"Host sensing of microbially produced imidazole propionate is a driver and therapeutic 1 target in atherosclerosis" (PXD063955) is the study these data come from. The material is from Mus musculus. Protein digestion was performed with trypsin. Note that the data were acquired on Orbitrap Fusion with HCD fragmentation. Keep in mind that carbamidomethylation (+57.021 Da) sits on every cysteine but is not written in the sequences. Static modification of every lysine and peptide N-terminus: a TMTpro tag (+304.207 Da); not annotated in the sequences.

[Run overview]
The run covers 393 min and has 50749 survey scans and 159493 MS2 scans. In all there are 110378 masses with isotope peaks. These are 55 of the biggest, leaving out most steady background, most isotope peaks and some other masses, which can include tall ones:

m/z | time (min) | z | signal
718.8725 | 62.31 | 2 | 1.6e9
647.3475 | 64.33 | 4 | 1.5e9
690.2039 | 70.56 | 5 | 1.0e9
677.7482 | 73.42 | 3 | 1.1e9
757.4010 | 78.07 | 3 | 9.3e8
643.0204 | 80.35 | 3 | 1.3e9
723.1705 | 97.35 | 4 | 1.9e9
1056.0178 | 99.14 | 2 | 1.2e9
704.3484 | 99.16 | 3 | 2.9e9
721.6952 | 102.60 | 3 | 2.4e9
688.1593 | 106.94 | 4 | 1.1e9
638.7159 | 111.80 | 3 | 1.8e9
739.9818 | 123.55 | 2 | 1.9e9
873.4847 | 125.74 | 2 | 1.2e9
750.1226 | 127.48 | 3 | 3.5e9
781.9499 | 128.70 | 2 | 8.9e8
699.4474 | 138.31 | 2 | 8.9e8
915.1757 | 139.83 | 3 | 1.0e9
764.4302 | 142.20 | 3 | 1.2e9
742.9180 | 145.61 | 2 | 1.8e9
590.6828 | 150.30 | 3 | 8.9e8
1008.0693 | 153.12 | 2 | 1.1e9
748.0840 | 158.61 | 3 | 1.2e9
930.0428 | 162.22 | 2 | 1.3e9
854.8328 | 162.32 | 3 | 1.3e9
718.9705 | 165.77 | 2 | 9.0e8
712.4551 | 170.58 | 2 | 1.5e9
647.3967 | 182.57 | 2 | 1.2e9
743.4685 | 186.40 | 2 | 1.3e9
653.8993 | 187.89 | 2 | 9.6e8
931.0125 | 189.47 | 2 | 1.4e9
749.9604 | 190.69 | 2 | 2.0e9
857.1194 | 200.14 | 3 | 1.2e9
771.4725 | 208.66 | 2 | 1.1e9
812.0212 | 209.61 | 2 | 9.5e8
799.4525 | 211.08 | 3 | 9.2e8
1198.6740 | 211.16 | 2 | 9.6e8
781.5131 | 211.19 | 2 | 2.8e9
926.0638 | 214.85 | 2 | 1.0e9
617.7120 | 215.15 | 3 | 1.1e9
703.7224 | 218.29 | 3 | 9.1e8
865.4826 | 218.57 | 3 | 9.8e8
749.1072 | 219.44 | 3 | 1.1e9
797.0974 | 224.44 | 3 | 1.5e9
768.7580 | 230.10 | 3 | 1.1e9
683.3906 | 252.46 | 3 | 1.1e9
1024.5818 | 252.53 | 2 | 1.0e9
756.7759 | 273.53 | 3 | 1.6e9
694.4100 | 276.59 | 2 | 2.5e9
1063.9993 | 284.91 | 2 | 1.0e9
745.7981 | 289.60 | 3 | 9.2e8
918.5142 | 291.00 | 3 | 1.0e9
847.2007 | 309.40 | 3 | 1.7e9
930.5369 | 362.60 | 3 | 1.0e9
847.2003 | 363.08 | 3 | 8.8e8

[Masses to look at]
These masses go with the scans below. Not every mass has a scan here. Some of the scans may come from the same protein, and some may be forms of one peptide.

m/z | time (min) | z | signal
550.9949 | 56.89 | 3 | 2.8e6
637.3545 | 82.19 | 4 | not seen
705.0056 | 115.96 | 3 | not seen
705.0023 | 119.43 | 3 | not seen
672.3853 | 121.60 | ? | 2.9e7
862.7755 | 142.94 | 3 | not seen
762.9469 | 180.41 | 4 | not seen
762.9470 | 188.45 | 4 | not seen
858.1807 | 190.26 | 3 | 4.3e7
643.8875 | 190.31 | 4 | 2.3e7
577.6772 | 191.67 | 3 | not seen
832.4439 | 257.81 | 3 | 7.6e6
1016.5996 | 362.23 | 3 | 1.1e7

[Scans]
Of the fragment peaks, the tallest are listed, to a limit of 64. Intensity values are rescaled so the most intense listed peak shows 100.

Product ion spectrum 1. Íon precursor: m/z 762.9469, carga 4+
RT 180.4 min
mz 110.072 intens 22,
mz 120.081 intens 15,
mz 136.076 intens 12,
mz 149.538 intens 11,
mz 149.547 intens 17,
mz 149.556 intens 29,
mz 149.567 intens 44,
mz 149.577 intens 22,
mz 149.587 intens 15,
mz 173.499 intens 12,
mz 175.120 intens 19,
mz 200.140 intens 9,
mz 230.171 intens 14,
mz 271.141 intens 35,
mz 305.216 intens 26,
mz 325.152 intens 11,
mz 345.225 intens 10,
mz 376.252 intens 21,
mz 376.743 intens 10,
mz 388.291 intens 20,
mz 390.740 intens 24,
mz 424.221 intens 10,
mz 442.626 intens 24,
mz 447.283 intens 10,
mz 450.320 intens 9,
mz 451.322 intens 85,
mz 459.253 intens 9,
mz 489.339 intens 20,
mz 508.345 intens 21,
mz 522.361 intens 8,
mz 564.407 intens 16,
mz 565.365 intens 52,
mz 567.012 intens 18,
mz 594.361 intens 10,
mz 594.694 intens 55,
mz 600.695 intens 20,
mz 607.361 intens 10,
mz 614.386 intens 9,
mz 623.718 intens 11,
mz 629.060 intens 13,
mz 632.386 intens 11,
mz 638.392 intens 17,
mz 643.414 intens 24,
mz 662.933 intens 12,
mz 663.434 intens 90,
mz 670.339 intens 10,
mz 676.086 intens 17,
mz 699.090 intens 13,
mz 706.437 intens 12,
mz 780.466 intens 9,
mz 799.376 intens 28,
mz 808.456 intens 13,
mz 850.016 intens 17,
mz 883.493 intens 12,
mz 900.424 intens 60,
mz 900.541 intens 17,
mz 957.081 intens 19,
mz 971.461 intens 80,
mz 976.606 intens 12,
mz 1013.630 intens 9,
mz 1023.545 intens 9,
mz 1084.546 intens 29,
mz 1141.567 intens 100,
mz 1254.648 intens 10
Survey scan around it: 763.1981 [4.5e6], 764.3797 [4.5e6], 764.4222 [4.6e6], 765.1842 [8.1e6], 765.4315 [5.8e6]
Sequence: ALPGHLKPFETLLSQN(deam)QGGK (confidence 50%) / ALPGHLKPFETLLSQNQ(deam)GGK (confidence 45%)
The peaks do not settle the modification site.
Fragment assignments for the leading candidate:
mz 110.072 intens 22 "Imm-H",
mz 120.081 intens 15 "Imm-F",
mz 136.076 intens 12 "unknown",
mz 149.538 intens 11 "unknown",
mz 149.547 intens 17 "unknown",
mz 149.556 intens 29 "unknown",
mz 149.567 intens 44 "unknown",
mz 149.577 intens 22 "unknown",
mz 149.587 intens 15 "unknown",
mz 173.499 intens 12 "unknown",
mz 175.120 intens 19 "unknown",
mz 200.140 intens 9 "unknown",
mz 230.171 intens 14 "unknown",
mz 271.141 intens 35 "unknown",
mz 305.216 intens 26 "tag ion",
mz 325.152 intens 11 "unknown",
mz 345.225 intens 10 "unknown",
mz 376.252 intens 21 "b1",
mz 376.743 intens 10 "unknown",
mz 388.291 intens 20 "unknown",
mz 390.740 intens 24 "b5++",
mz 424.221 intens 10 "unknown",
mz 442.626 intens 24 "b7+++",
mz 447.283 intens 10 "b6++",
mz 450.320 intens 9 "unknown",
mz 451.322 intens 85 "y1",
mz 459.253 intens 9 "unknown",
mz 489.339 intens 20 "b2",
mz 508.345 intens 21 "y2",
mz 522.361 intens 8 "unknown",
mz 564.407 intens 16 "unknown",
mz 565.365 intens 52 "y3",
mz 567.012 intens 18 "b10+++",
mz 594.361 intens 10 "unknown",
mz 594.694 intens 55 "unknown",
mz 600.695 intens 20 "b11+++",
mz 607.361 intens 10 "unknown",
mz 614.386 intens 9 "unknown",
mz 623.718 intens 11 "unknown",
mz 629.060 intens 13 "unknown",
mz 632.386 intens 11 "unknown",
mz 638.392 intens 17 "b12+++",
mz 643.414 intens 24 "b4",
mz 662.933 intens 12 "unknown",
mz 663.434 intens 90 "b7++",
mz 670.339 intens 10 "unknown",
mz 676.086 intens 17 "b13+++",
mz 699.090 intens 13 "unknown",
mz 706.437 intens 12 "unknown",
mz 780.466 intens 9 "b5",
mz 799.376 intens 28 "unknown",
mz 808.456 intens 13 "y5",
mz 850.016 intens 17 "b10++",
mz 883.493 intens 12 "unknown",
mz 900.424 intens 60 "unknown",
mz 900.541 intens 17 "b11++",
mz 957.081 intens 19 "b12++",
mz 971.461 intens 80 "unknown",
mz 976.606 intens 12 "unknown",
mz 1013.630 intens 9 "b13++",
mz 1023.545 intens 9 "y7",
mz 1084.546 intens 29 "unknown",
mz 1141.567 intens 100 "unknown",
mz 1254.648 intens 10 "unknown"

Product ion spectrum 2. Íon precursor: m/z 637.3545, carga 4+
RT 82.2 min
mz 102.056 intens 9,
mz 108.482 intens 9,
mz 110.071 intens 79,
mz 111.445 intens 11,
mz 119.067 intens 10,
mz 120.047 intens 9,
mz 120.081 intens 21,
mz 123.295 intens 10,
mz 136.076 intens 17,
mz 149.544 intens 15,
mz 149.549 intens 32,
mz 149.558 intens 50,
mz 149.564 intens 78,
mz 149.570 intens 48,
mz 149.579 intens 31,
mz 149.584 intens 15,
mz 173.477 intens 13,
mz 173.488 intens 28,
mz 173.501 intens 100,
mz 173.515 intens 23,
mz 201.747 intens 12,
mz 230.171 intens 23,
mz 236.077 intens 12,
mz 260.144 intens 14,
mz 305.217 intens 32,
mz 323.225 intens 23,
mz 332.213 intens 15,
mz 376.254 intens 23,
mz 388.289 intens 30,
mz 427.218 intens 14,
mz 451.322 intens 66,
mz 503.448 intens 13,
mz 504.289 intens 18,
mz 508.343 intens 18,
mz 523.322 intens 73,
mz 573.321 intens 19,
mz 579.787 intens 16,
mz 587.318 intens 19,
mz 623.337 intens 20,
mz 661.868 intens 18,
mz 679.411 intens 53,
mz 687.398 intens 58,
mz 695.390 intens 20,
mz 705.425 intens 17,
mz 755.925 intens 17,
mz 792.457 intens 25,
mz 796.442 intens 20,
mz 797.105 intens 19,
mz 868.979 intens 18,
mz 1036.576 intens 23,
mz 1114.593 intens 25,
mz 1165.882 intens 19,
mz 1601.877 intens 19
Sequence: AFLSSPEHVNRPIN(deam)GNGK (confidence 75%) / AFLSSPEHVN(deam)RPINGNGK (confidence 10%)
The peaks do not settle the modification site.
Fragment assignments for the leading candidate:
mz 102.056 intens 9 "Imm-E",
mz 108.482 intens 9 "unknown",
mz 110.071 intens 79 "Imm-H",
mz 111.445 intens 11 "unknown",
mz 119.067 intens 10 "unknown",
mz 120.047 intens 9 "unknown",
mz 120.081 intens 21 "Imm-F",
mz 123.295 intens 10 "unknown",
mz 136.076 intens 17 "unknown",
mz 149.544 intens 15 "unknown",
mz 149.549 intens 32 "unknown",
mz 149.558 intens 50 "unknown",
mz 149.564 intens 78 "unknown",
mz 149.570 intens 48 "unknown",
mz 149.579 intens 31 "unknown",
mz 149.584 intens 15 "unknown",
mz 173.477 intens 13 "unknown",
mz 173.488 intens 28 "unknown",
mz 173.501 intens 100 "unknown",
mz 173.515 intens 23 "unknown",
mz 201.747 intens 12 "unknown",
mz 230.171 intens 23 "unknown",
mz 236.077 intens 12 "unknown",
mz 260.144 intens 14 "unknown",
mz 305.217 intens 32 "tag ion",
mz 323.225 intens 23 "unknown",
mz 332.213 intens 15 "unknown",
mz 376.254 intens 23 "b1",
mz 388.289 intens 30 "unknown",
mz 427.218 intens 14 "unknown",
mz 451.322 intens 66 "y1",
mz 503.448 intens 13 "unknown",
mz 504.289 intens 18 "y11+++",
mz 508.343 intens 18 "y2",
mz 523.322 intens 73 "b2",
mz 573.321 intens 19 "unknown",
mz 579.787 intens 16 "unknown",
mz 587.318 intens 19 "b8++",
mz 623.337 intens 20 "b14+++",
mz 661.868 intens 18 "unknown",
mz 679.411 intens 53 "y4",
mz 687.398 intens 58 "y10++",
mz 695.390 intens 20 "unknown",
mz 705.425 intens 17 "b4-H2O",
mz 755.925 intens 17 "y11++",
mz 792.457 intens 25 "b5-H2O",
mz 796.442 intens 20 "unknown",
mz 797.105 intens 19 "unknown",
mz 868.979 intens 18 "y13++",
mz 1036.576 intens 23 "b7",
mz 1114.593 intens 25 "unknown",
mz 1165.882 intens 19 "unknown",
mz 1601.877 intens 19 "unknown"

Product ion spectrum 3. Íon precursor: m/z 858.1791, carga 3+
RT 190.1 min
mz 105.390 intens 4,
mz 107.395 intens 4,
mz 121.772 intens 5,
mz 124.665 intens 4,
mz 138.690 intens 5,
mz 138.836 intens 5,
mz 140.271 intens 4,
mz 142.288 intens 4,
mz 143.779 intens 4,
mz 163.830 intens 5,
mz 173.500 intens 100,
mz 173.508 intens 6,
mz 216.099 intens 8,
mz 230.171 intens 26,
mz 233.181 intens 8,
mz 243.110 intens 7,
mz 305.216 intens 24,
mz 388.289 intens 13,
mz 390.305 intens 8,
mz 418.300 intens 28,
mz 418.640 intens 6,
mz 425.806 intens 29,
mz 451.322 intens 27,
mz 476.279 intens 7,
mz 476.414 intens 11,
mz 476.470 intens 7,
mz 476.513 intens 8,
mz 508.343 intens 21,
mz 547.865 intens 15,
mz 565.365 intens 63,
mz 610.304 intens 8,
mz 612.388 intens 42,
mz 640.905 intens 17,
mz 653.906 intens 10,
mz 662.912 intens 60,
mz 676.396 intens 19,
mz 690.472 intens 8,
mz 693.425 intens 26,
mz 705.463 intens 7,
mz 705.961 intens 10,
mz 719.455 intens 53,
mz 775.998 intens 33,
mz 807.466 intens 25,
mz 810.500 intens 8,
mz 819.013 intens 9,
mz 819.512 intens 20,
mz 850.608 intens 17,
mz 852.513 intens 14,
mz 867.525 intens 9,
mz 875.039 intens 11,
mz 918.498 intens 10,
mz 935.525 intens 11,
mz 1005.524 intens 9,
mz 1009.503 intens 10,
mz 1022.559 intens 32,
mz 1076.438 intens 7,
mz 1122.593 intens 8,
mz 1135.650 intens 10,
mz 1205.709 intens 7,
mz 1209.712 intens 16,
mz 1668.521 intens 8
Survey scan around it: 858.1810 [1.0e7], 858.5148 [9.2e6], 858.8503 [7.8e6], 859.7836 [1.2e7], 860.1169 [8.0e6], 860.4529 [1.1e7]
Sequence: LKPFETLLSQNQGGK (confidence 99%)
Fragment assignments:
mz 105.390 intens 4 "unknown",
mz 107.395 intens 4 "unknown",
mz 121.772 intens 5 "unknown",
mz 124.665 intens 4 "unknown",
mz 138.690 intens 5 "unknown",
mz 138.836 intens 5 "unknown",
mz 140.271 intens 4 "unknown",
mz 142.288 intens 4 "unknown",
mz 143.779 intens 4 "unknown",
mz 163.830 intens 5 "unknown",
mz 173.500 intens 100 "unknown",
mz 173.508 intens 6 "unknown",
mz 216.099 intens 8 "internal SQ",
mz 230.171 intens 26 "unknown",
mz 233.181 intens 8 "unknown",
mz 243.110 intens 7 "internal QN",
mz 305.216 intens 24 "tag ion",
mz 388.289 intens 13 "unknown",
mz 390.305 intens 8 "a1",
mz 418.300 intens 28 "b1",
mz 418.640 intens 6 "unknown",
mz 425.806 intens 29 "b2++",
mz 451.322 intens 27 "y1",
mz 476.279 intens 7 "unknown",
mz 476.414 intens 11 "unknown",
mz 476.470 intens 7 "unknown",
mz 476.513 intens 8 "unknown",
mz 508.343 intens 21 "y2",
mz 547.865 intens 15 "b4++",
mz 565.365 intens 63 "y3",
mz 610.304 intens 8 "unknown",
mz 612.388 intens 42 "b5++",
mz 640.905 intens 17 "unknown",
mz 653.906 intens 10 "b6-H2O++",
mz 662.912 intens 60 "b6++",
mz 676.396 intens 19 "y4-NH3",
mz 690.472 intens 8 "unknown",
mz 693.425 intens 26 "y4",
mz 705.463 intens 7 "unknown",
mz 705.961 intens 10 "unknown",
mz 719.455 intens 53 "b7++",
mz 775.998 intens 33 "b8++",
mz 807.466 intens 25 "y5",
mz 810.500 intens 8 "b9-H2O++",
mz 819.013 intens 9 "unknown",
mz 819.512 intens 20 "b9++",
mz 850.608 intens 17 "b2",
mz 852.513 intens 14 "precursor-NH3+++",
mz 867.525 intens 9 "unknown",
mz 875.039 intens 11 "unknown",
mz 918.498 intens 10 "y6-NH3",
mz 935.525 intens 11 "y6",
mz 1005.524 intens 9 "y7-NH3",
mz 1009.503 intens 10 "unknown",
mz 1022.559 intens 32 "y7",
mz 1076.438 intens 7 "unknown",
mz 1122.593 intens 8 "unknown",
mz 1135.650 intens 10 "y8",
mz 1205.709 intens 7 "unknown",
mz 1209.712 intens 16 "unknown",
mz 1668.521 intens 8 "unknown"

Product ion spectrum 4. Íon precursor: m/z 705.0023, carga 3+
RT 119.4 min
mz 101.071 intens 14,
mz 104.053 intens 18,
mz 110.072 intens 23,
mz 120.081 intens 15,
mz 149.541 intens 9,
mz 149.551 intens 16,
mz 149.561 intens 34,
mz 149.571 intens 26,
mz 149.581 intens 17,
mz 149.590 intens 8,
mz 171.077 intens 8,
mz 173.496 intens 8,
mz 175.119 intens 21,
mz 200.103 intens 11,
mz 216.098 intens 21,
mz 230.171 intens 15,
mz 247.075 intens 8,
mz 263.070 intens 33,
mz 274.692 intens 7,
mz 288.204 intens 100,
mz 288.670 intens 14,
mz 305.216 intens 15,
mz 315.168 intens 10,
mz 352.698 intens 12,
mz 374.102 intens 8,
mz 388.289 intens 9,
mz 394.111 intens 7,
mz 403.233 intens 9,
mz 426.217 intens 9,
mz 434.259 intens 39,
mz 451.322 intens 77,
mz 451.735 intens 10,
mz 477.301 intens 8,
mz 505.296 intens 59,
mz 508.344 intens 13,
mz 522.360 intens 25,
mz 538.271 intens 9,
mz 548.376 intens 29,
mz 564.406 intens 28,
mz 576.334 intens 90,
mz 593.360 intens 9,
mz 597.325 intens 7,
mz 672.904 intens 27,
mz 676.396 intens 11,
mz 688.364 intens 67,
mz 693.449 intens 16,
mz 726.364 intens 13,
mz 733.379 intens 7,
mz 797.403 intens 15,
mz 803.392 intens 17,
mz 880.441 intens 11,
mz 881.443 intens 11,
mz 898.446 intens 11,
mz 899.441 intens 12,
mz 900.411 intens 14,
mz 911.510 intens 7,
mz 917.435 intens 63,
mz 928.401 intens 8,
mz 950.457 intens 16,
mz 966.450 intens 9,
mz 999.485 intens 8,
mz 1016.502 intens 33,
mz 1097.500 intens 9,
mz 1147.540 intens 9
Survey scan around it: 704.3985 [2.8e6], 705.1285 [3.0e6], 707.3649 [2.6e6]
Sequence: EAAQM(ox)DMVNDGVEDLR (confidence 98%)
Fragment assignments:
mz 101.071 intens 14 "Imm-Q",
mz 104.053 intens 18 "Imm-M",
mz 110.072 intens 23 "unknown",
mz 120.081 intens 15 "unknown",
mz 149.541 intens 9 "unknown",
mz 149.551 intens 16 "unknown",
mz 149.561 intens 34 "unknown",
mz 149.571 intens 26 "unknown",
mz 149.581 intens 17 "unknown",
mz 149.590 intens 8 "unknown",
mz 171.077 intens 8 "unknown",
mz 173.496 intens 8 "unknown",
mz 175.119 intens 21 "y1",
mz 200.103 intens 11 "internal AQ",
mz 216.098 intens 21 "unknown",
mz 230.171 intens 15 "unknown",
mz 247.075 intens 8 "internal DM",
mz 263.070 intens 33 "internal M(ox)D",
mz 274.692 intens 7 "unknown",
mz 288.204 intens 100 "y2",
mz 288.670 intens 14 "unknown",
mz 305.216 intens 15 "tag ion",
mz 315.168 intens 10 "unknown",
mz 352.698 intens 12 "unknown",
mz 374.102 intens 8 "unknown",
mz 388.289 intens 9 "unknown",
mz 394.111 intens 7 "internal M(ox)DM",
mz 403.233 intens 9 "y3",
mz 426.217 intens 9 "unknown",
mz 434.259 intens 39 "b1",
mz 451.322 intens 77 "unknown",
mz 451.735 intens 10 "unknown",
mz 477.301 intens 8 "a2",
mz 505.296 intens 59 "b2",
mz 508.344 intens 13 "unknown",
mz 522.360 intens 25 "unknown",
mz 538.271 intens 9 "unknown",
mz 548.376 intens 29 "unknown",
mz 564.406 intens 28 "unknown",
mz 576.334 intens 90 "b3",
mz 593.360 intens 9 "unknown",
mz 597.325 intens 7 "unknown",
mz 672.904 intens 27 "unknown",
mz 676.396 intens 11 "unknown",
mz 688.364 intens 67 "y6",
mz 693.449 intens 16 "unknown",
mz 726.364 intens 13 "unknown",
mz 733.379 intens 7 "unknown",
mz 797.403 intens 15 "unknown",
mz 803.392 intens 17 "y7",
mz 880.441 intens 11 "unknown",
mz 881.443 intens 11 "unknown",
mz 898.446 intens 11 "unknown",
mz 899.441 intens 12 "unknown",
mz 900.411 intens 14 "y8-NH3",
mz 911.510 intens 7 "unknown",
mz 917.435 intens 63 "y8",
mz 928.401 intens 8 "unknown",
mz 950.457 intens 16 "unknown",
mz 966.450 intens 9 "b6",
mz 999.485 intens 8 "y9-NH3",
mz 1016.502 intens 33 "y9",
mz 1097.500 intens 9 "b7",
mz 1147.540 intens 9 "y10"

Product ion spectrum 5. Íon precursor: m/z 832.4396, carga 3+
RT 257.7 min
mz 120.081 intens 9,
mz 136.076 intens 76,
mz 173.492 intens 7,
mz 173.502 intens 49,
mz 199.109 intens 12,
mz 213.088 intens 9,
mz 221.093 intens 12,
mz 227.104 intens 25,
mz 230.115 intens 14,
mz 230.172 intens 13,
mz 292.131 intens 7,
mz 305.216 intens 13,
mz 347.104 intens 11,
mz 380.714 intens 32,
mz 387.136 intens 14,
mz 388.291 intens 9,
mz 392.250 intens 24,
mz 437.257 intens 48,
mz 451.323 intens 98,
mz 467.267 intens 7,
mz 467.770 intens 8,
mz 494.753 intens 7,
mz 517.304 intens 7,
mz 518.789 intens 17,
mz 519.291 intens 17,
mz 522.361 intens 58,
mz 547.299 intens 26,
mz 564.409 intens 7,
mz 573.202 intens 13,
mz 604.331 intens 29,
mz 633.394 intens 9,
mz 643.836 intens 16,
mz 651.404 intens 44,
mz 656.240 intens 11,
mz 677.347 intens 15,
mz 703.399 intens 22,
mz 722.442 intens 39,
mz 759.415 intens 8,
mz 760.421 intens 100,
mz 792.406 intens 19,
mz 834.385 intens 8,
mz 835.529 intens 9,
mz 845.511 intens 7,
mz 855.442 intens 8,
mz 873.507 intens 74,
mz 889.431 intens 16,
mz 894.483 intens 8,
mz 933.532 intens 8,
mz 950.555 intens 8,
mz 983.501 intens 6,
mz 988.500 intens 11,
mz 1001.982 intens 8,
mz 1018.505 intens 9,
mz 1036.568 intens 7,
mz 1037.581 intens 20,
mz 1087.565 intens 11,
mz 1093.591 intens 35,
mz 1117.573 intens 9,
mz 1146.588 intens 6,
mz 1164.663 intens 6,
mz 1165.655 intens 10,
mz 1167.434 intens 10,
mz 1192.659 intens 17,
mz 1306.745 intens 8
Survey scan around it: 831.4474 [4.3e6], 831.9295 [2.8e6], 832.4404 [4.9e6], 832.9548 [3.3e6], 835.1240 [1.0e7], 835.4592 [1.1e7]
Sequence: DQEPDVVQALLQDSSDK (confidence 90%)
Fragment assignments:
mz 120.081 intens 9 "unknown",
mz 136.076 intens 76 "unknown",
mz 173.492 intens 7 "unknown",
mz 173.502 intens 49 "unknown",
mz 199.109 intens 12 "unknown",
mz 213.088 intens 9 "unknown",
mz 221.093 intens 12 "unknown",
mz 227.104 intens 25 "unknown",
mz 230.115 intens 14 "unknown",
mz 230.172 intens 13 "unknown",
mz 292.131 intens 7 "unknown",
mz 305.216 intens 13 "tag ion",
mz 347.104 intens 11 "unknown",
mz 380.714 intens 32 "unknown",
mz 387.136 intens 14 "unknown",
mz 388.291 intens 9 "unknown",
mz 392.250 intens 24 "a1",
mz 437.257 intens 48 "unknown",
mz 451.323 intens 98 "y1",
mz 467.267 intens 7 "unknown",
mz 467.770 intens 8 "unknown",
mz 494.753 intens 7 "unknown",
mz 517.304 intens 7 "unknown",
mz 518.789 intens 17 "unknown",
mz 519.291 intens 17 "unknown",
mz 522.361 intens 58 "unknown",
mz 547.299 intens 26 "unknown",
mz 564.409 intens 7 "unknown",
mz 573.202 intens 13 "unknown",
mz 604.331 intens 29 "unknown",
mz 633.394 intens 9 "unknown",
mz 643.836 intens 16 "unknown",
mz 651.404 intens 44 "unknown",
mz 656.240 intens 11 "unknown",
mz 677.347 intens 15 "b3",
mz 703.399 intens 22 "unknown",
mz 722.442 intens 39 "unknown",
mz 759.415 intens 8 "unknown",
mz 760.421 intens 100 "unknown",
mz 792.406 intens 19 "unknown",
mz 834.385 intens 8 "unknown",
mz 835.529 intens 9 "unknown",
mz 845.511 intens 7 "unknown",
mz 855.442 intens 8 "y5",
mz 873.507 intens 74 "unknown",
mz 889.431 intens 16 "b5",
mz 894.483 intens 8 "unknown",
mz 933.532 intens 8 "unknown",
mz 950.555 intens 8 "unknown",
mz 983.501 intens 6 "y6",
mz 988.500 intens 11 "b6",
mz 1001.982 intens 8 "unknown",
mz 1018.505 intens 9 "unknown",
mz 1036.568 intens 7 "unknown",
mz 1037.581 intens 20 "unknown",
mz 1087.565 intens 11 "b7",
mz 1093.591 intens 35 "unknown",
mz 1117.573 intens 9 "unknown",
mz 1146.588 intens 6 "unknown",
mz 1164.663 intens 6 "unknown",
mz 1165.655 intens 10 "unknown",
mz 1167.434 intens 10 "unknown",
mz 1192.659 intens 17 "y8-NH3",
mz 1306.745 intens 8 "unknown"

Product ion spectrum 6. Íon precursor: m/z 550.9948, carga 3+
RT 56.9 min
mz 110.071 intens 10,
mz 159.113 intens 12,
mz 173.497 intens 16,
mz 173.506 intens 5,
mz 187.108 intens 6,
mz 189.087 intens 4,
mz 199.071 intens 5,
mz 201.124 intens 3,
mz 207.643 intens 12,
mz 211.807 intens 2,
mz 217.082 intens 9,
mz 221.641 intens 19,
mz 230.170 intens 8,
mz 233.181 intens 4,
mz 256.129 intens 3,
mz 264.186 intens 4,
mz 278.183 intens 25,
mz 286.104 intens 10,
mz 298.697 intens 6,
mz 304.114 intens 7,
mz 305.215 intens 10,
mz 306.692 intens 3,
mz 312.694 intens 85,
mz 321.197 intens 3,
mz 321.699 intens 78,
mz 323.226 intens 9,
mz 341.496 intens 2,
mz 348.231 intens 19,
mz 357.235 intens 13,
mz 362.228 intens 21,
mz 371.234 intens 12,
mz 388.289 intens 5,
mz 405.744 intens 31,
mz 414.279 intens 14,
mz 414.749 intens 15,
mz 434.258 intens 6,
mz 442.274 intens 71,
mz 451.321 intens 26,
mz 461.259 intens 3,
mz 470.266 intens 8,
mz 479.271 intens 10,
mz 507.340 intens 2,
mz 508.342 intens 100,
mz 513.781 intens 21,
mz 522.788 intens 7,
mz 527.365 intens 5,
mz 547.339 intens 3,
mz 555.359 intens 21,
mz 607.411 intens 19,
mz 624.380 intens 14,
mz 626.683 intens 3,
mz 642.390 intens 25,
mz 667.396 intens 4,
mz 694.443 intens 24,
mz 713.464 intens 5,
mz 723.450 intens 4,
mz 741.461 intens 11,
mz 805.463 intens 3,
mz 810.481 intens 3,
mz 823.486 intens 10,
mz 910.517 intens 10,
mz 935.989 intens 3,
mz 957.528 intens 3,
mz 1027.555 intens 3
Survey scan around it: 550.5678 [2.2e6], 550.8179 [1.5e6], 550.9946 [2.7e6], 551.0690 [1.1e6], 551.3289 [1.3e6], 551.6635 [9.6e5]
Sequence: IEPPSESRK (confidence 90%)
Fragment assignments:
mz 110.071 intens 10 "unknown",
mz 159.113 intens 12 "unknown",
mz 173.497 intens 16 "unknown",
mz 173.506 intens 5 "unknown",
mz 187.108 intens 6 "unknown",
mz 189.087 intens 4 "unknown",
mz 199.071 intens 5 "unknown",
mz 201.124 intens 3 "unknown",
mz 207.643 intens 12 "unknown",
mz 211.807 intens 2 "unknown",
mz 217.082 intens 9 "unknown",
mz 221.641 intens 19 "unknown",
mz 230.170 intens 8 "unknown",
mz 233.181 intens 4 "unknown",
mz 256.129 intens 3 "unknown",
mz 264.186 intens 4 "unknown",
mz 278.183 intens 25 "unknown",
mz 286.104 intens 10 "unknown",
mz 298.697 intens 6 "unknown",
mz 304.114 intens 7 "unknown",
mz 305.215 intens 10 "unknown",
mz 306.692 intens 3 "unknown",
mz 312.694 intens 85 "unknown",
mz 321.197 intens 3 "unknown",
mz 321.699 intens 78 "unknown",
mz 323.226 intens 9 "unknown",
mz 341.496 intens 2 "unknown",
mz 348.231 intens 19 "unknown",
mz 357.235 intens 13 "unknown",
mz 362.228 intens 21 "unknown",
mz 371.234 intens 12 "unknown",
mz 388.289 intens 5 "unknown",
mz 405.744 intens 31 "unknown",
mz 414.279 intens 14 "unknown",
mz 414.749 intens 15 "unknown",
mz 434.258 intens 6 "unknown",
mz 442.274 intens 71 "unknown",
mz 451.321 intens 26 "y1",
mz 461.259 intens 3 "unknown",
mz 470.266 intens 8 "unknown",
mz 479.271 intens 10 "unknown",
mz 507.340 intens 2 "unknown",
mz 508.342 intens 100 "unknown",
mz 513.781 intens 21 "unknown",
mz 522.788 intens 7 "unknown",
mz 527.365 intens 5 "unknown",
mz 547.339 intens 3 "b2",
mz 555.359 intens 21 "unknown",
mz 607.411 intens 19 "y2",
mz 624.380 intens 14 "unknown",
mz 626.683 intens 3 "unknown",
mz 642.390 intens 25 "unknown",
mz 667.396 intens 4 "unknown",
mz 694.443 intens 24 "y3",
mz 713.464 intens 5 "unknown",
mz 723.450 intens 4 "b4-H2O",
mz 741.461 intens 11 "b4",
mz 805.463 intens 3 "unknown",
mz 810.481 intens 3 "b5-H2O",
mz 823.486 intens 10 "y4",
mz 910.517 intens 10 "y5",
mz 935.989 intens 3 "unknown",
mz 957.528 intens 3 "b6",
mz 1027.555 intens 3 "unknown"

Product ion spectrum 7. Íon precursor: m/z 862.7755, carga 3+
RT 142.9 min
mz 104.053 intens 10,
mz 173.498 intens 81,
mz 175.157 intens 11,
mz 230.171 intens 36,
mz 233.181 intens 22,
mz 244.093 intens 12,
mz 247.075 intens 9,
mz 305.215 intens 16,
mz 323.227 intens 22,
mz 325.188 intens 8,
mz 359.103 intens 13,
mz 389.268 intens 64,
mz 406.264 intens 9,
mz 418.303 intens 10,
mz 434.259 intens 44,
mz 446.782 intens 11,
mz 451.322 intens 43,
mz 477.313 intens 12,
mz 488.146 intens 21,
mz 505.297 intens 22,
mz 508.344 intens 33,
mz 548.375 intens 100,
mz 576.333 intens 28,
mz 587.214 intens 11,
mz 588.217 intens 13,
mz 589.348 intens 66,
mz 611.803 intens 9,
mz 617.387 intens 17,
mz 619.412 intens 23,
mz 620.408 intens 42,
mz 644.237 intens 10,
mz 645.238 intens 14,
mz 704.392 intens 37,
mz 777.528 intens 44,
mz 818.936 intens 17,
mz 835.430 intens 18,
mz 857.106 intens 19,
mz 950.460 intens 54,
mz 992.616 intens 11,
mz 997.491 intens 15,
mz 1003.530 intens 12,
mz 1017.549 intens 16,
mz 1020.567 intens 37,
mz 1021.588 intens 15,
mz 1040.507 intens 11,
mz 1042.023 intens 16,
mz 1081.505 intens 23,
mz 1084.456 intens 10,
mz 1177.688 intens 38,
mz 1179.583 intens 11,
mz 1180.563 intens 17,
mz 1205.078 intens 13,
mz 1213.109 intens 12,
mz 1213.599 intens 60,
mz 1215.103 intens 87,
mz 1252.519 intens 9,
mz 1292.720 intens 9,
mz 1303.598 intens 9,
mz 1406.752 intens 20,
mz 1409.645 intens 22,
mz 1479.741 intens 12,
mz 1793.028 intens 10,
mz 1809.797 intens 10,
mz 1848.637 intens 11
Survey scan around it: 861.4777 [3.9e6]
Compared with scan 4, the neutral mass is about 473.32 Da heavier. The peaks in common include scan 4's b1, b2 and b3.
Sequence: EAAQMDMVNDGVEDLRGK (confidence 99%)
Fragment assignments:
mz 104.053 intens 10 "Imm-M",
mz 173.498 intens 81 "unknown",
mz 175.157 intens 11 "unknown",
mz 230.171 intens 36 "unknown",
mz 233.181 intens 22 "unknown",
mz 244.093 intens 12 "unknown",
mz 247.075 intens 9 "internal MD",
mz 305.215 intens 16 "tag ion",
mz 323.227 intens 22 "unknown",
mz 325.188 intens 8 "unknown",
mz 359.103 intens 13 "unknown",
mz 389.268 intens 64 "y4++",
mz 406.264 intens 9 "a1",
mz 418.303 intens 10 "unknown",
mz 434.259 intens 44 "b1",
mz 446.782 intens 11 "y5++",
mz 451.322 intens 43 "y1",
mz 477.313 intens 12 "unknown",
mz 488.146 intens 21 "unknown",
mz 505.297 intens 22 "b2",
mz 508.344 intens 33 "y2",
mz 548.375 intens 100 "unknown",
mz 576.333 intens 28 "b3",
mz 587.214 intens 11 "unknown",
mz 588.217 intens 13 "unknown",
mz 589.348 intens 66 "y8++",
mz 611.803 intens 9 "unknown",
mz 617.387 intens 17 "unknown",
mz 619.412 intens 23 "unknown",
mz 620.408 intens 42 "unknown",
mz 644.237 intens 10 "unknown",
mz 645.238 intens 14 "unknown",
mz 704.392 intens 37 "b4",
mz 777.528 intens 44 "y4",
mz 818.936 intens 17 "y12++",
mz 835.430 intens 18 "b5",
mz 857.106 intens 19 "precursor-NH3+++",
mz 950.460 intens 54 "b6",
mz 992.616 intens 11 "unknown",
mz 997.491 intens 15 "y15-NH3++",
mz 1003.530 intens 12 "unknown",
mz 1017.549 intens 16 "unknown",
mz 1020.567 intens 37 "unknown",
mz 1021.588 intens 15 "y6",
mz 1040.507 intens 11 "unknown",
mz 1042.023 intens 16 "unknown",
mz 1081.505 intens 23 "b7",
mz 1084.456 intens 10 "unknown",
mz 1177.688 intens 38 "y8",
mz 1179.583 intens 11 "unknown",
mz 1180.563 intens 17 "b8",
mz 1205.078 intens 13 "unknown",
mz 1213.109 intens 12 "unknown",
mz 1213.599 intens 60 "unknown",
mz 1215.103 intens 87 "unknown",
mz 1252.519 intens 9 "unknown",
mz 1292.720 intens 9 "y9",
mz 1303.598 intens 9 "unknown",
mz 1406.752 intens 20 "y10",
mz 1409.645 intens 22 "b10",
mz 1479.741 intens 12 "unknown",
mz 1793.028 intens 10 "unknown",
mz 1809.797 intens 10 "b14",
mz 1848.637 intens 11 "unknown"

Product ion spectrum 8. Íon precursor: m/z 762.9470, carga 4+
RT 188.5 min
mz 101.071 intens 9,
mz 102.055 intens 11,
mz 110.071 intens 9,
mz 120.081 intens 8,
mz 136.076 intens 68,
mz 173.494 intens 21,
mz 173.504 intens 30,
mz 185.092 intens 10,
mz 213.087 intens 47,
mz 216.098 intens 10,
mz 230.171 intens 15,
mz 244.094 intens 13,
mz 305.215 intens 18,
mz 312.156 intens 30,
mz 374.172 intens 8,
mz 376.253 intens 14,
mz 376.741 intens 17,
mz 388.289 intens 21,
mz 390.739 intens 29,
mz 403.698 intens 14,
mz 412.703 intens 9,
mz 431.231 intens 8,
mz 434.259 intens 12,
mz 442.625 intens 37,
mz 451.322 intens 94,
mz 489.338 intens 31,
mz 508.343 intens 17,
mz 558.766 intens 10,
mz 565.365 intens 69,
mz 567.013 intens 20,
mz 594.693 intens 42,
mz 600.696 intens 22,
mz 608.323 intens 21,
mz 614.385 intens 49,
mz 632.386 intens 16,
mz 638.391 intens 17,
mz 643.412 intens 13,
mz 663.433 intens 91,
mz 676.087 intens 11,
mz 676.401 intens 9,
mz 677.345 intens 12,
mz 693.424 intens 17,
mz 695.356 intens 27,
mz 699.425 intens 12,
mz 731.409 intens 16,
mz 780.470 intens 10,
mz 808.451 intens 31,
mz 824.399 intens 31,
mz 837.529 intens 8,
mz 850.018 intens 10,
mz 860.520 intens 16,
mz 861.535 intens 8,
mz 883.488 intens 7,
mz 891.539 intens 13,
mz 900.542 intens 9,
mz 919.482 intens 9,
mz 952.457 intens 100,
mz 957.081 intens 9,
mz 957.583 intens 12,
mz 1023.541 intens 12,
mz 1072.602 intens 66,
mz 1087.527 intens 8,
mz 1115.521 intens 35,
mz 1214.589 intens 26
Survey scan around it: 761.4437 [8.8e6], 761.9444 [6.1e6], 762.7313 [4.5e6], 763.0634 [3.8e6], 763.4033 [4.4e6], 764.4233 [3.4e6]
Compared with scan 3, the neutral mass is about 476.24 Da heavier. Recurring here: scan 3's y1, y2, y3 and y4.
Sequence: ALPGHLKPFETLLSQN(deam)QGGK (confidence 95%)
Fragment assignments:
mz 101.071 intens 9 "Imm-Q",
mz 102.055 intens 11 "Imm-E",
mz 110.071 intens 9 "Imm-H",
mz 120.081 intens 8 "Imm-F",
mz 136.076 intens 68 "unknown",
mz 173.494 intens 21 "unknown",
mz 173.504 intens 30 "unknown",
mz 185.092 intens 10 "unknown",
mz 213.087 intens 47 "unknown",
mz 216.098 intens 10 "internal SQ",
mz 230.171 intens 15 "unknown",
mz 244.094 intens 13 "internal QN(deam)",
mz 305.215 intens 18 "tag ion",
mz 312.156 intens 30 "unknown",
mz 374.172 intens 8 "internal PFE",
mz 376.253 intens 14 "b1",
mz 376.741 intens 17 "unknown",
mz 388.289 intens 21 "unknown",
mz 390.739 intens 29 "b5++",
mz 403.698 intens 14 "unknown",
mz 412.703 intens 9 "unknown",
mz 431.231 intens 8 "unknown",
mz 434.259 intens 12 "unknown",
mz 442.625 intens 37 "b7+++",
mz 451.322 intens 94 "y1",
mz 489.338 intens 31 "b2",
mz 508.343 intens 17 "y2",
mz 558.766 intens 10 "unknown",
mz 565.365 intens 69 "y3",
mz 567.013 intens 20 "b10+++",
mz 594.693 intens 42 "unknown",
mz 600.696 intens 22 "b11+++",
mz 608.323 intens 21 "unknown",
mz 614.385 intens 49 "unknown",
mz 632.386 intens 16 "unknown",
mz 638.391 intens 17 "b12+++",
mz 643.412 intens 13 "b4",
mz 663.433 intens 91 "b7++",
mz 676.087 intens 11 "b13+++",
mz 676.401 intens 9 "y4-NH3",
mz 677.345 intens 12 "unknown",
mz 693.424 intens 17 "y4",
mz 695.356 intens 27 "unknown",
mz 699.425 intens 12 "unknown",
mz 731.409 intens 16 "unknown",
mz 780.470 intens 10 "b5",
mz 808.451 intens 31 "y5",
mz 824.399 intens 31 "unknown",
mz 837.529 intens 8 "internal PGHLK",
mz 850.018 intens 10 "b10++",
mz 860.520 intens 16 "unknown",
mz 861.535 intens 8 "unknown",
mz 883.488 intens 7 "unknown",
mz 891.539 intens 13 "b11-H2O++",
mz 900.542 intens 9 "b11++",
mz 919.482 intens 9 "y6-NH3",
mz 952.457 intens 100 "unknown",
mz 957.081 intens 9 "b12++",
mz 957.583 intens 12 "b12++ M+1",
mz 1023.541 intens 12 "y7",
mz 1072.602 intens 66 "unknown",
mz 1087.527 intens 8 "unknown",
mz 1115.521 intens 35 "unknown",
mz 1214.589 intens 26 "unknown"

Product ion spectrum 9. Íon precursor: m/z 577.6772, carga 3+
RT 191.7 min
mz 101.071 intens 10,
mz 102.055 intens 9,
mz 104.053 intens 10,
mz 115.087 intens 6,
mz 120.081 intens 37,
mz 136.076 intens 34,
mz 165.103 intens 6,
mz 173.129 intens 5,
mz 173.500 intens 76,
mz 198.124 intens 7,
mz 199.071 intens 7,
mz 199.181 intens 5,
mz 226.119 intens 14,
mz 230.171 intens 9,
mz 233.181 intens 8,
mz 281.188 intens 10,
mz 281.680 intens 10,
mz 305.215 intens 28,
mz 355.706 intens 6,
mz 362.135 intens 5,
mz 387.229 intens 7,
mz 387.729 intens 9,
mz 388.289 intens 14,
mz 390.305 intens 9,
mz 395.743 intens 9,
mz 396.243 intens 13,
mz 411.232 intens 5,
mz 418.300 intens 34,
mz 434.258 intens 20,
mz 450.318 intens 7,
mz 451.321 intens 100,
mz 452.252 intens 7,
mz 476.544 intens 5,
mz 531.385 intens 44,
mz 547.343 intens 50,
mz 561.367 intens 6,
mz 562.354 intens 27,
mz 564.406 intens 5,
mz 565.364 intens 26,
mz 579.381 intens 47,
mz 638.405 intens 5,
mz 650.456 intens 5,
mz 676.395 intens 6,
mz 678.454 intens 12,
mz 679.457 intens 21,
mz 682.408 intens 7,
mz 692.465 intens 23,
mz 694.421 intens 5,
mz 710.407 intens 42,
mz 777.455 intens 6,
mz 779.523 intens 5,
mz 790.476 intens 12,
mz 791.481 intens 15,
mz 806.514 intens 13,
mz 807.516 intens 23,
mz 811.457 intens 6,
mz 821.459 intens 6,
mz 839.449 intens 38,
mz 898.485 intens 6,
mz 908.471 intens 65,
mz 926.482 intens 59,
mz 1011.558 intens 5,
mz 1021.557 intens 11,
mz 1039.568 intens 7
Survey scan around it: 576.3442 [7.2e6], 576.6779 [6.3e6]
Sequence: ELYESILQK (confidence 99%)
Fragment assignments:
mz 101.071 intens 10 "Imm-Q",
mz 102.055 intens 9 "Imm-E",
mz 104.053 intens 10 "unknown",
mz 115.087 intens 6 "unknown",
mz 120.081 intens 37 "unknown",
mz 136.076 intens 34 "Imm-Y",
mz 165.103 intens 6 "unknown",
mz 173.129 intens 5 "unknown",
mz 173.500 intens 76 "unknown",
mz 198.124 intens 7 "unknown",
mz 199.071 intens 7 "unknown",
mz 199.181 intens 5 "unknown",
mz 226.119 intens 14 "unknown",
mz 230.171 intens 9 "unknown",
mz 233.181 intens 8 "unknown",
mz 281.188 intens 10 "unknown",
mz 281.680 intens 10 "y2-NH3++",
mz 305.215 intens 28 "tag ion",
mz 355.706 intens 6 "unknown",
mz 362.135 intens 5 "unknown",
mz 387.229 intens 7 "unknown",
mz 387.729 intens 9 "unknown",
mz 388.289 intens 14 "unknown",
mz 390.305 intens 9 "unknown",
mz 395.743 intens 9 "unknown",
mz 396.243 intens 13 "unknown",
mz 411.232 intens 5 "unknown",
mz 418.300 intens 34 "unknown",
mz 434.258 intens 20 "b1",
mz 450.318 intens 7 "unknown",
mz 451.321 intens 100 "y1",
mz 452.252 intens 7 "unknown",
mz 476.544 intens 5 "unknown",
mz 531.385 intens 44 "unknown",
mz 547.343 intens 50 "b2",
mz 561.367 intens 6 "y2-H2O",
mz 562.354 intens 27 "y2-NH3",
mz 564.406 intens 5 "unknown",
mz 565.364 intens 26 "unknown",
mz 579.381 intens 47 "y2",
mz 638.405 intens 5 "unknown",
mz 650.456 intens 5 "unknown",
mz 676.395 intens 6 "unknown",
mz 678.454 intens 12 "unknown",
mz 679.457 intens 21 "unknown",
mz 682.408 intens 7 "a3",
mz 692.465 intens 23 "y3",
mz 694.421 intens 5 "unknown",
mz 710.407 intens 42 "b3",
mz 777.455 intens 6 "unknown",
mz 779.523 intens 5 "unknown",
mz 790.476 intens 12 "unknown",
mz 791.481 intens 15 "unknown",
mz 806.514 intens 13 "unknown",
mz 807.516 intens 23 "unknown",
mz 811.457 intens 6 "a4",
mz 821.459 intens 6 "unknown",
mz 839.449 intens 38 "b4",
mz 898.485 intens 6 "a5",
mz 908.471 intens 65 "b5-H2O",
mz 926.482 intens 59 "b5",
mz 1011.558 intens 5 "unknown",
mz 1021.557 intens 11 "b6-H2O",
mz 1039.568 intens 7 "b6"

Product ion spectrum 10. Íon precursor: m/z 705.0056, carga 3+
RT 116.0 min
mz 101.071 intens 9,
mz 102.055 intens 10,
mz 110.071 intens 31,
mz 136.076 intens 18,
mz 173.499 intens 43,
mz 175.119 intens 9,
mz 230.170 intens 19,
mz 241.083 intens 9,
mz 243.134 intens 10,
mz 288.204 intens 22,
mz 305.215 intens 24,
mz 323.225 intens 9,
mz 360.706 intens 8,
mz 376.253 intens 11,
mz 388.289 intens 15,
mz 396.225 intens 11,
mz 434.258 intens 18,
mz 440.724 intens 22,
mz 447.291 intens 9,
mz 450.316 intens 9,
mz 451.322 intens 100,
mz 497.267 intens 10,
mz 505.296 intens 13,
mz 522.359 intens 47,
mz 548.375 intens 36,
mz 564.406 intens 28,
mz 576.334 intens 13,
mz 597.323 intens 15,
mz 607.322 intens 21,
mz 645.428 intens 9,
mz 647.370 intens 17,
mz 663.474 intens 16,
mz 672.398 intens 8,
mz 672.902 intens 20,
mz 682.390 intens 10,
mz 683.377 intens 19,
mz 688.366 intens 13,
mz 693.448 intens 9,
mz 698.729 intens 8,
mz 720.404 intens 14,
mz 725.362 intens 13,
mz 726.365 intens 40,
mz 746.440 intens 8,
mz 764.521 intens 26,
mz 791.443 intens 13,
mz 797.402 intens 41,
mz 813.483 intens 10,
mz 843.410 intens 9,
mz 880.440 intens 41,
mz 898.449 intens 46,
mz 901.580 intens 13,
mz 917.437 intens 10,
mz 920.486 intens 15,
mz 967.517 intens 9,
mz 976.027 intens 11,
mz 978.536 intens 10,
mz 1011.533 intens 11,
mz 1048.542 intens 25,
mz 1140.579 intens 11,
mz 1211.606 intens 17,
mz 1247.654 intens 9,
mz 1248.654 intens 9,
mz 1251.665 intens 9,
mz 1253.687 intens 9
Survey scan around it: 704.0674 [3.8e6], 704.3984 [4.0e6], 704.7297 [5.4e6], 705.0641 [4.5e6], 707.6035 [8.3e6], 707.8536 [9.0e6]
Same precursor as scan 4, but 3 min earlier. The peaks in common include that scan's b1, b2, b3, y1, y2, y6 and y8.
Sequence: EAAQM(ox)DMVNDGVEDLR (confidence 55%) / EAAQMDM(ox)VNDGVEDLR (confidence 35%)
The peaks do not settle the modification site.
Fragment assignments for the leading candidate:
mz 101.071 intens 9 "Imm-Q",
mz 102.055 intens 10 "Imm-E",
mz 110.071 intens 31 "unknown",
mz 136.076 intens 18 "unknown",
mz 173.499 intens 43 "unknown",
mz 175.119 intens 9 "y1",
mz 230.170 intens 19 "unknown",
mz 241.083 intens 9 "unknown",
mz 243.134 intens 10 "unknown",
mz 288.204 intens 22 "y2",
mz 305.215 intens 24 "tag ion",
mz 323.225 intens 9 "unknown",
mz 360.706 intens 8 "unknown",
mz 376.253 intens 11 "unknown",
mz 388.289 intens 15 "unknown",
mz 396.225 intens 11 "unknown",
mz 434.258 intens 18 "b1",
mz 440.724 intens 22 "unknown",
mz 447.291 intens 9 "unknown",
mz 450.316 intens 9 "unknown",
mz 451.322 intens 100 "unknown",
mz 497.267 intens 10 "unknown",
mz 505.296 intens 13 "b2",
mz 522.359 intens 47 "unknown",
mz 548.375 intens 36 "unknown",
mz 564.406 intens 28 "unknown",
mz 576.334 intens 13 "b3",
mz 597.323 intens 15 "unknown",
mz 607.322 intens 21 "unknown",
mz 645.428 intens 9 "unknown",
mz 647.370 intens 17 "unknown",
mz 663.474 intens 16 "unknown",
mz 672.398 intens 8 "unknown",
mz 672.902 intens 20 "unknown",
mz 682.390 intens 10 "unknown",
mz 683.377 intens 19 "unknown",
mz 688.366 intens 13 "y6",
mz 693.448 intens 9 "unknown",
mz 698.729 intens 8 "unknown",
mz 720.404 intens 14 "unknown",
mz 725.362 intens 13 "unknown",
mz 726.365 intens 40 "unknown",
mz 746.440 intens 8 "unknown",
mz 764.521 intens 26 "unknown",
mz 791.443 intens 13 "unknown",
mz 797.402 intens 41 "unknown",
mz 813.483 intens 10 "unknown",
mz 843.410 intens 9 "unknown",
mz 880.440 intens 41 "unknown",
mz 898.449 intens 46 "unknown",
mz 901.580 intens 13 "unknown",
mz 917.437 intens 10 "y8",
mz 920.486 intens 15 "unknown",
mz 967.517 intens 9 "unknown",
mz 976.027 intens 11 "unknown",
mz 978.536 intens 10 "unknown",
mz 1011.533 intens 11 "unknown",
mz 1048.542 intens 25 "unknown",
mz 1140.579 intens 11 "unknown",
mz 1211.606 intens 17 "unknown",
mz 1247.654 intens 9 "unknown",
mz 1248.654 intens 9 "unknown",
mz 1251.665 intens 9 "unknown",
mz 1253.687 intens 9 "unknown"
Probable co-eluting peptide: EYEATLEECCAK/3 at m/z 704.35, with y1 = 451.322 | y2 = 522.359 | b2 = 597.323 | y3 = 682.390 | b3 = 726.365 | b4 = 797.402 | b5 = 898.449 | b6 = 1011.533 | b7 = 1140.579

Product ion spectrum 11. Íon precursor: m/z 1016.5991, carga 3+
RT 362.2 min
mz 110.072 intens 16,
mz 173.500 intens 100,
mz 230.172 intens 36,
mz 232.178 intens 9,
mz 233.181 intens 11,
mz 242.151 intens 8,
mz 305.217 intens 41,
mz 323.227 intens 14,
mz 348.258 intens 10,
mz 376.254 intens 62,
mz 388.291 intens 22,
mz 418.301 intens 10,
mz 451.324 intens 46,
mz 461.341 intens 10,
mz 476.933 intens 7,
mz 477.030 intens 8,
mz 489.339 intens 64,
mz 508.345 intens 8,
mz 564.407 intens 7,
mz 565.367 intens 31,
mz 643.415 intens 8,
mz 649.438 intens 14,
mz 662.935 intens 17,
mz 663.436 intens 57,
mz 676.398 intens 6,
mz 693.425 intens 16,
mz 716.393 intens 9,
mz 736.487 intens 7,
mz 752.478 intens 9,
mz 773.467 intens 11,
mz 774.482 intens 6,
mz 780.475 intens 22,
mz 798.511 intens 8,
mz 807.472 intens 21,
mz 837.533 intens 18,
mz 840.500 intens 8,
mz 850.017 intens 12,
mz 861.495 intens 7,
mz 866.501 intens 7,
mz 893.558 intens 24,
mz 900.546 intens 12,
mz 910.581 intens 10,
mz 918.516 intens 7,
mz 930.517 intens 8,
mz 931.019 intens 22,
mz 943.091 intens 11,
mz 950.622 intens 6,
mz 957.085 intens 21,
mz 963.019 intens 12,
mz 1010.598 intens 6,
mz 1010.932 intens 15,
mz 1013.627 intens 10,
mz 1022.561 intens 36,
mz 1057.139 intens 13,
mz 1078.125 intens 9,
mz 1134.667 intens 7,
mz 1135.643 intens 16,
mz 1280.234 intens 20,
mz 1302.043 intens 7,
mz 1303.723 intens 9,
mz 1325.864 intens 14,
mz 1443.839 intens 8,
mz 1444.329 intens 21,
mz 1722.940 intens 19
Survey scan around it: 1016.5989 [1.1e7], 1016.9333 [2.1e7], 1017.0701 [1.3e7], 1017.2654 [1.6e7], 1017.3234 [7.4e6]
Against scan 8, the neutral mass is about 0.98 Da lighter. Shared peaks include that scan's b7++, b10++, b11++, b12++, y1, y2, y3 and y4. Moved by the same mass: scan 8's y5 to 807.472, y7 to 1022.561.
Sequence: ALPGHLKPFETLLSQNQGGK (confidence 99%)
Fragment assignments:
mz 110.072 intens 16 "Imm-H",
mz 173.500 intens 100 "unknown",
mz 230.172 intens 36 "unknown",
mz 232.178 intens 9 "unknown",
mz 233.181 intens 11 "unknown",
mz 242.151 intens 8 "unknown",
mz 305.217 intens 41 "tag ion",
mz 323.227 intens 14 "unknown",
mz 348.258 intens 10 "a1",
mz 376.254 intens 62 "b1",
mz 388.291 intens 22 "unknown",
mz 418.301 intens 10 "unknown",
mz 451.324 intens 46 "y1",
mz 461.341 intens 10 "a2",
mz 476.933 intens 7 "unknown",
mz 477.030 intens 8 "unknown",
mz 489.339 intens 64 "b2",
mz 508.345 intens 8 "y2",
mz 564.407 intens 7 "unknown",
mz 565.367 intens 31 "y3",
mz 643.415 intens 8 "b4",
mz 649.438 intens 14 "unknown",
mz 662.935 intens 17 "unknown",
mz 663.436 intens 57 "b7++",
mz 676.398 intens 6 "y4-NH3",
mz 693.425 intens 16 "y4",
mz 716.393 intens 9 "unknown",
mz 736.487 intens 7 "unknown",
mz 752.478 intens 9 "a5",
mz 773.467 intens 11 "unknown",
mz 774.482 intens 6 "unknown",
mz 780.475 intens 22 "b5",
mz 798.511 intens 8 "unknown",
mz 807.472 intens 21 "y5",
mz 837.533 intens 18 "internal PGHLK",
mz 840.500 intens 8 "unknown",
mz 850.017 intens 12 "b10++",
mz 861.495 intens 7 "unknown",
mz 866.501 intens 7 "unknown",
mz 893.558 intens 24 "b6",
mz 900.546 intens 12 "b11++",
mz 910.581 intens 10 "unknown",
mz 918.516 intens 7 "unknown",
mz 930.517 intens 8 "unknown",
mz 931.019 intens 22 "unknown",
mz 943.091 intens 11 "unknown",
mz 950.622 intens 6 "unknown",
mz 957.085 intens 21 "b12++",
mz 963.019 intens 12 "unknown",
mz 1010.598 intens 6 "precursor-H2O+++",
mz 1010.932 intens 15 "precursor-NH3+++",
mz 1013.627 intens 10 "b13++",
mz 1022.561 intens 36 "y7",
mz 1057.139 intens 13 "b14++",
mz 1078.125 intens 9 "y14++",
mz 1134.667 intens 7 "y15++",
mz 1135.643 intens 16 "y8",
mz 1280.234 intens 20 "y18++",
mz 1302.043 intens 7 "unknown",
mz 1303.723 intens 9 "unknown",
mz 1325.864 intens 14 "b7",
mz 1443.839 intens 8 "unknown",
mz 1444.329 intens 21 "unknown",
mz 1722.940 intens 19 "y13"

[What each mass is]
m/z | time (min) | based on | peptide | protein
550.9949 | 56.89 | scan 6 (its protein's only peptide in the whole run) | IEPPSESRK | Tshz2 (rests on one peptide)
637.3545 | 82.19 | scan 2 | AFLSSPEHVNRPIN(deam)GNGK (site uncertain) | Gstp1 (or a close relative)
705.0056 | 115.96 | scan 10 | EAAQM(ox)DMVNDGVEDLR (site uncertain) | Gstp1
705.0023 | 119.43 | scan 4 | EAAQM(ox)DMVNDGVEDLR | Gstp1
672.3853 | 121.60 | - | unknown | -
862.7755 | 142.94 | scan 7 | EAAQMDMVNDGVEDLRGK | Gstp1
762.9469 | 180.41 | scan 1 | ALPGHLKPFETLLSQN(deam)QGGK (site uncertain) | Gstp1 (or a close relative)
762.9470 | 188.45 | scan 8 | ALPGHLKPFETLLSQN(deam)QGGK | Gstp1 (or a close relative)
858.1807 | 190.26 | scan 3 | LKPFETLLSQNQGGK | Gstp1 (or a close relative)
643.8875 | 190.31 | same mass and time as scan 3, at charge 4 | LKPFETLLSQNQGGK | Gstp1 (or a close relative)
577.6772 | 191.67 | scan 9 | ELYESILQK | Tamm41
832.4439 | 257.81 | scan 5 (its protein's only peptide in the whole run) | DQEPDVVQALLQDSSDK | Usp36 (rests on one peptide)
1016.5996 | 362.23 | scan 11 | ALPGHLKPFETLLSQNQGGK | Gstp1 (or a close relative)

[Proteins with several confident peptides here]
- Scans 1, 2, 3, 4, 7, 8, 10 and 11: 5 peptides of Glutathione S-transferase P 1 (Gstp1, P19157). These scans cover residues 86-103, 122-141 and 192-209 of its 210 residues. 3 of the peptides could also come from a close relative.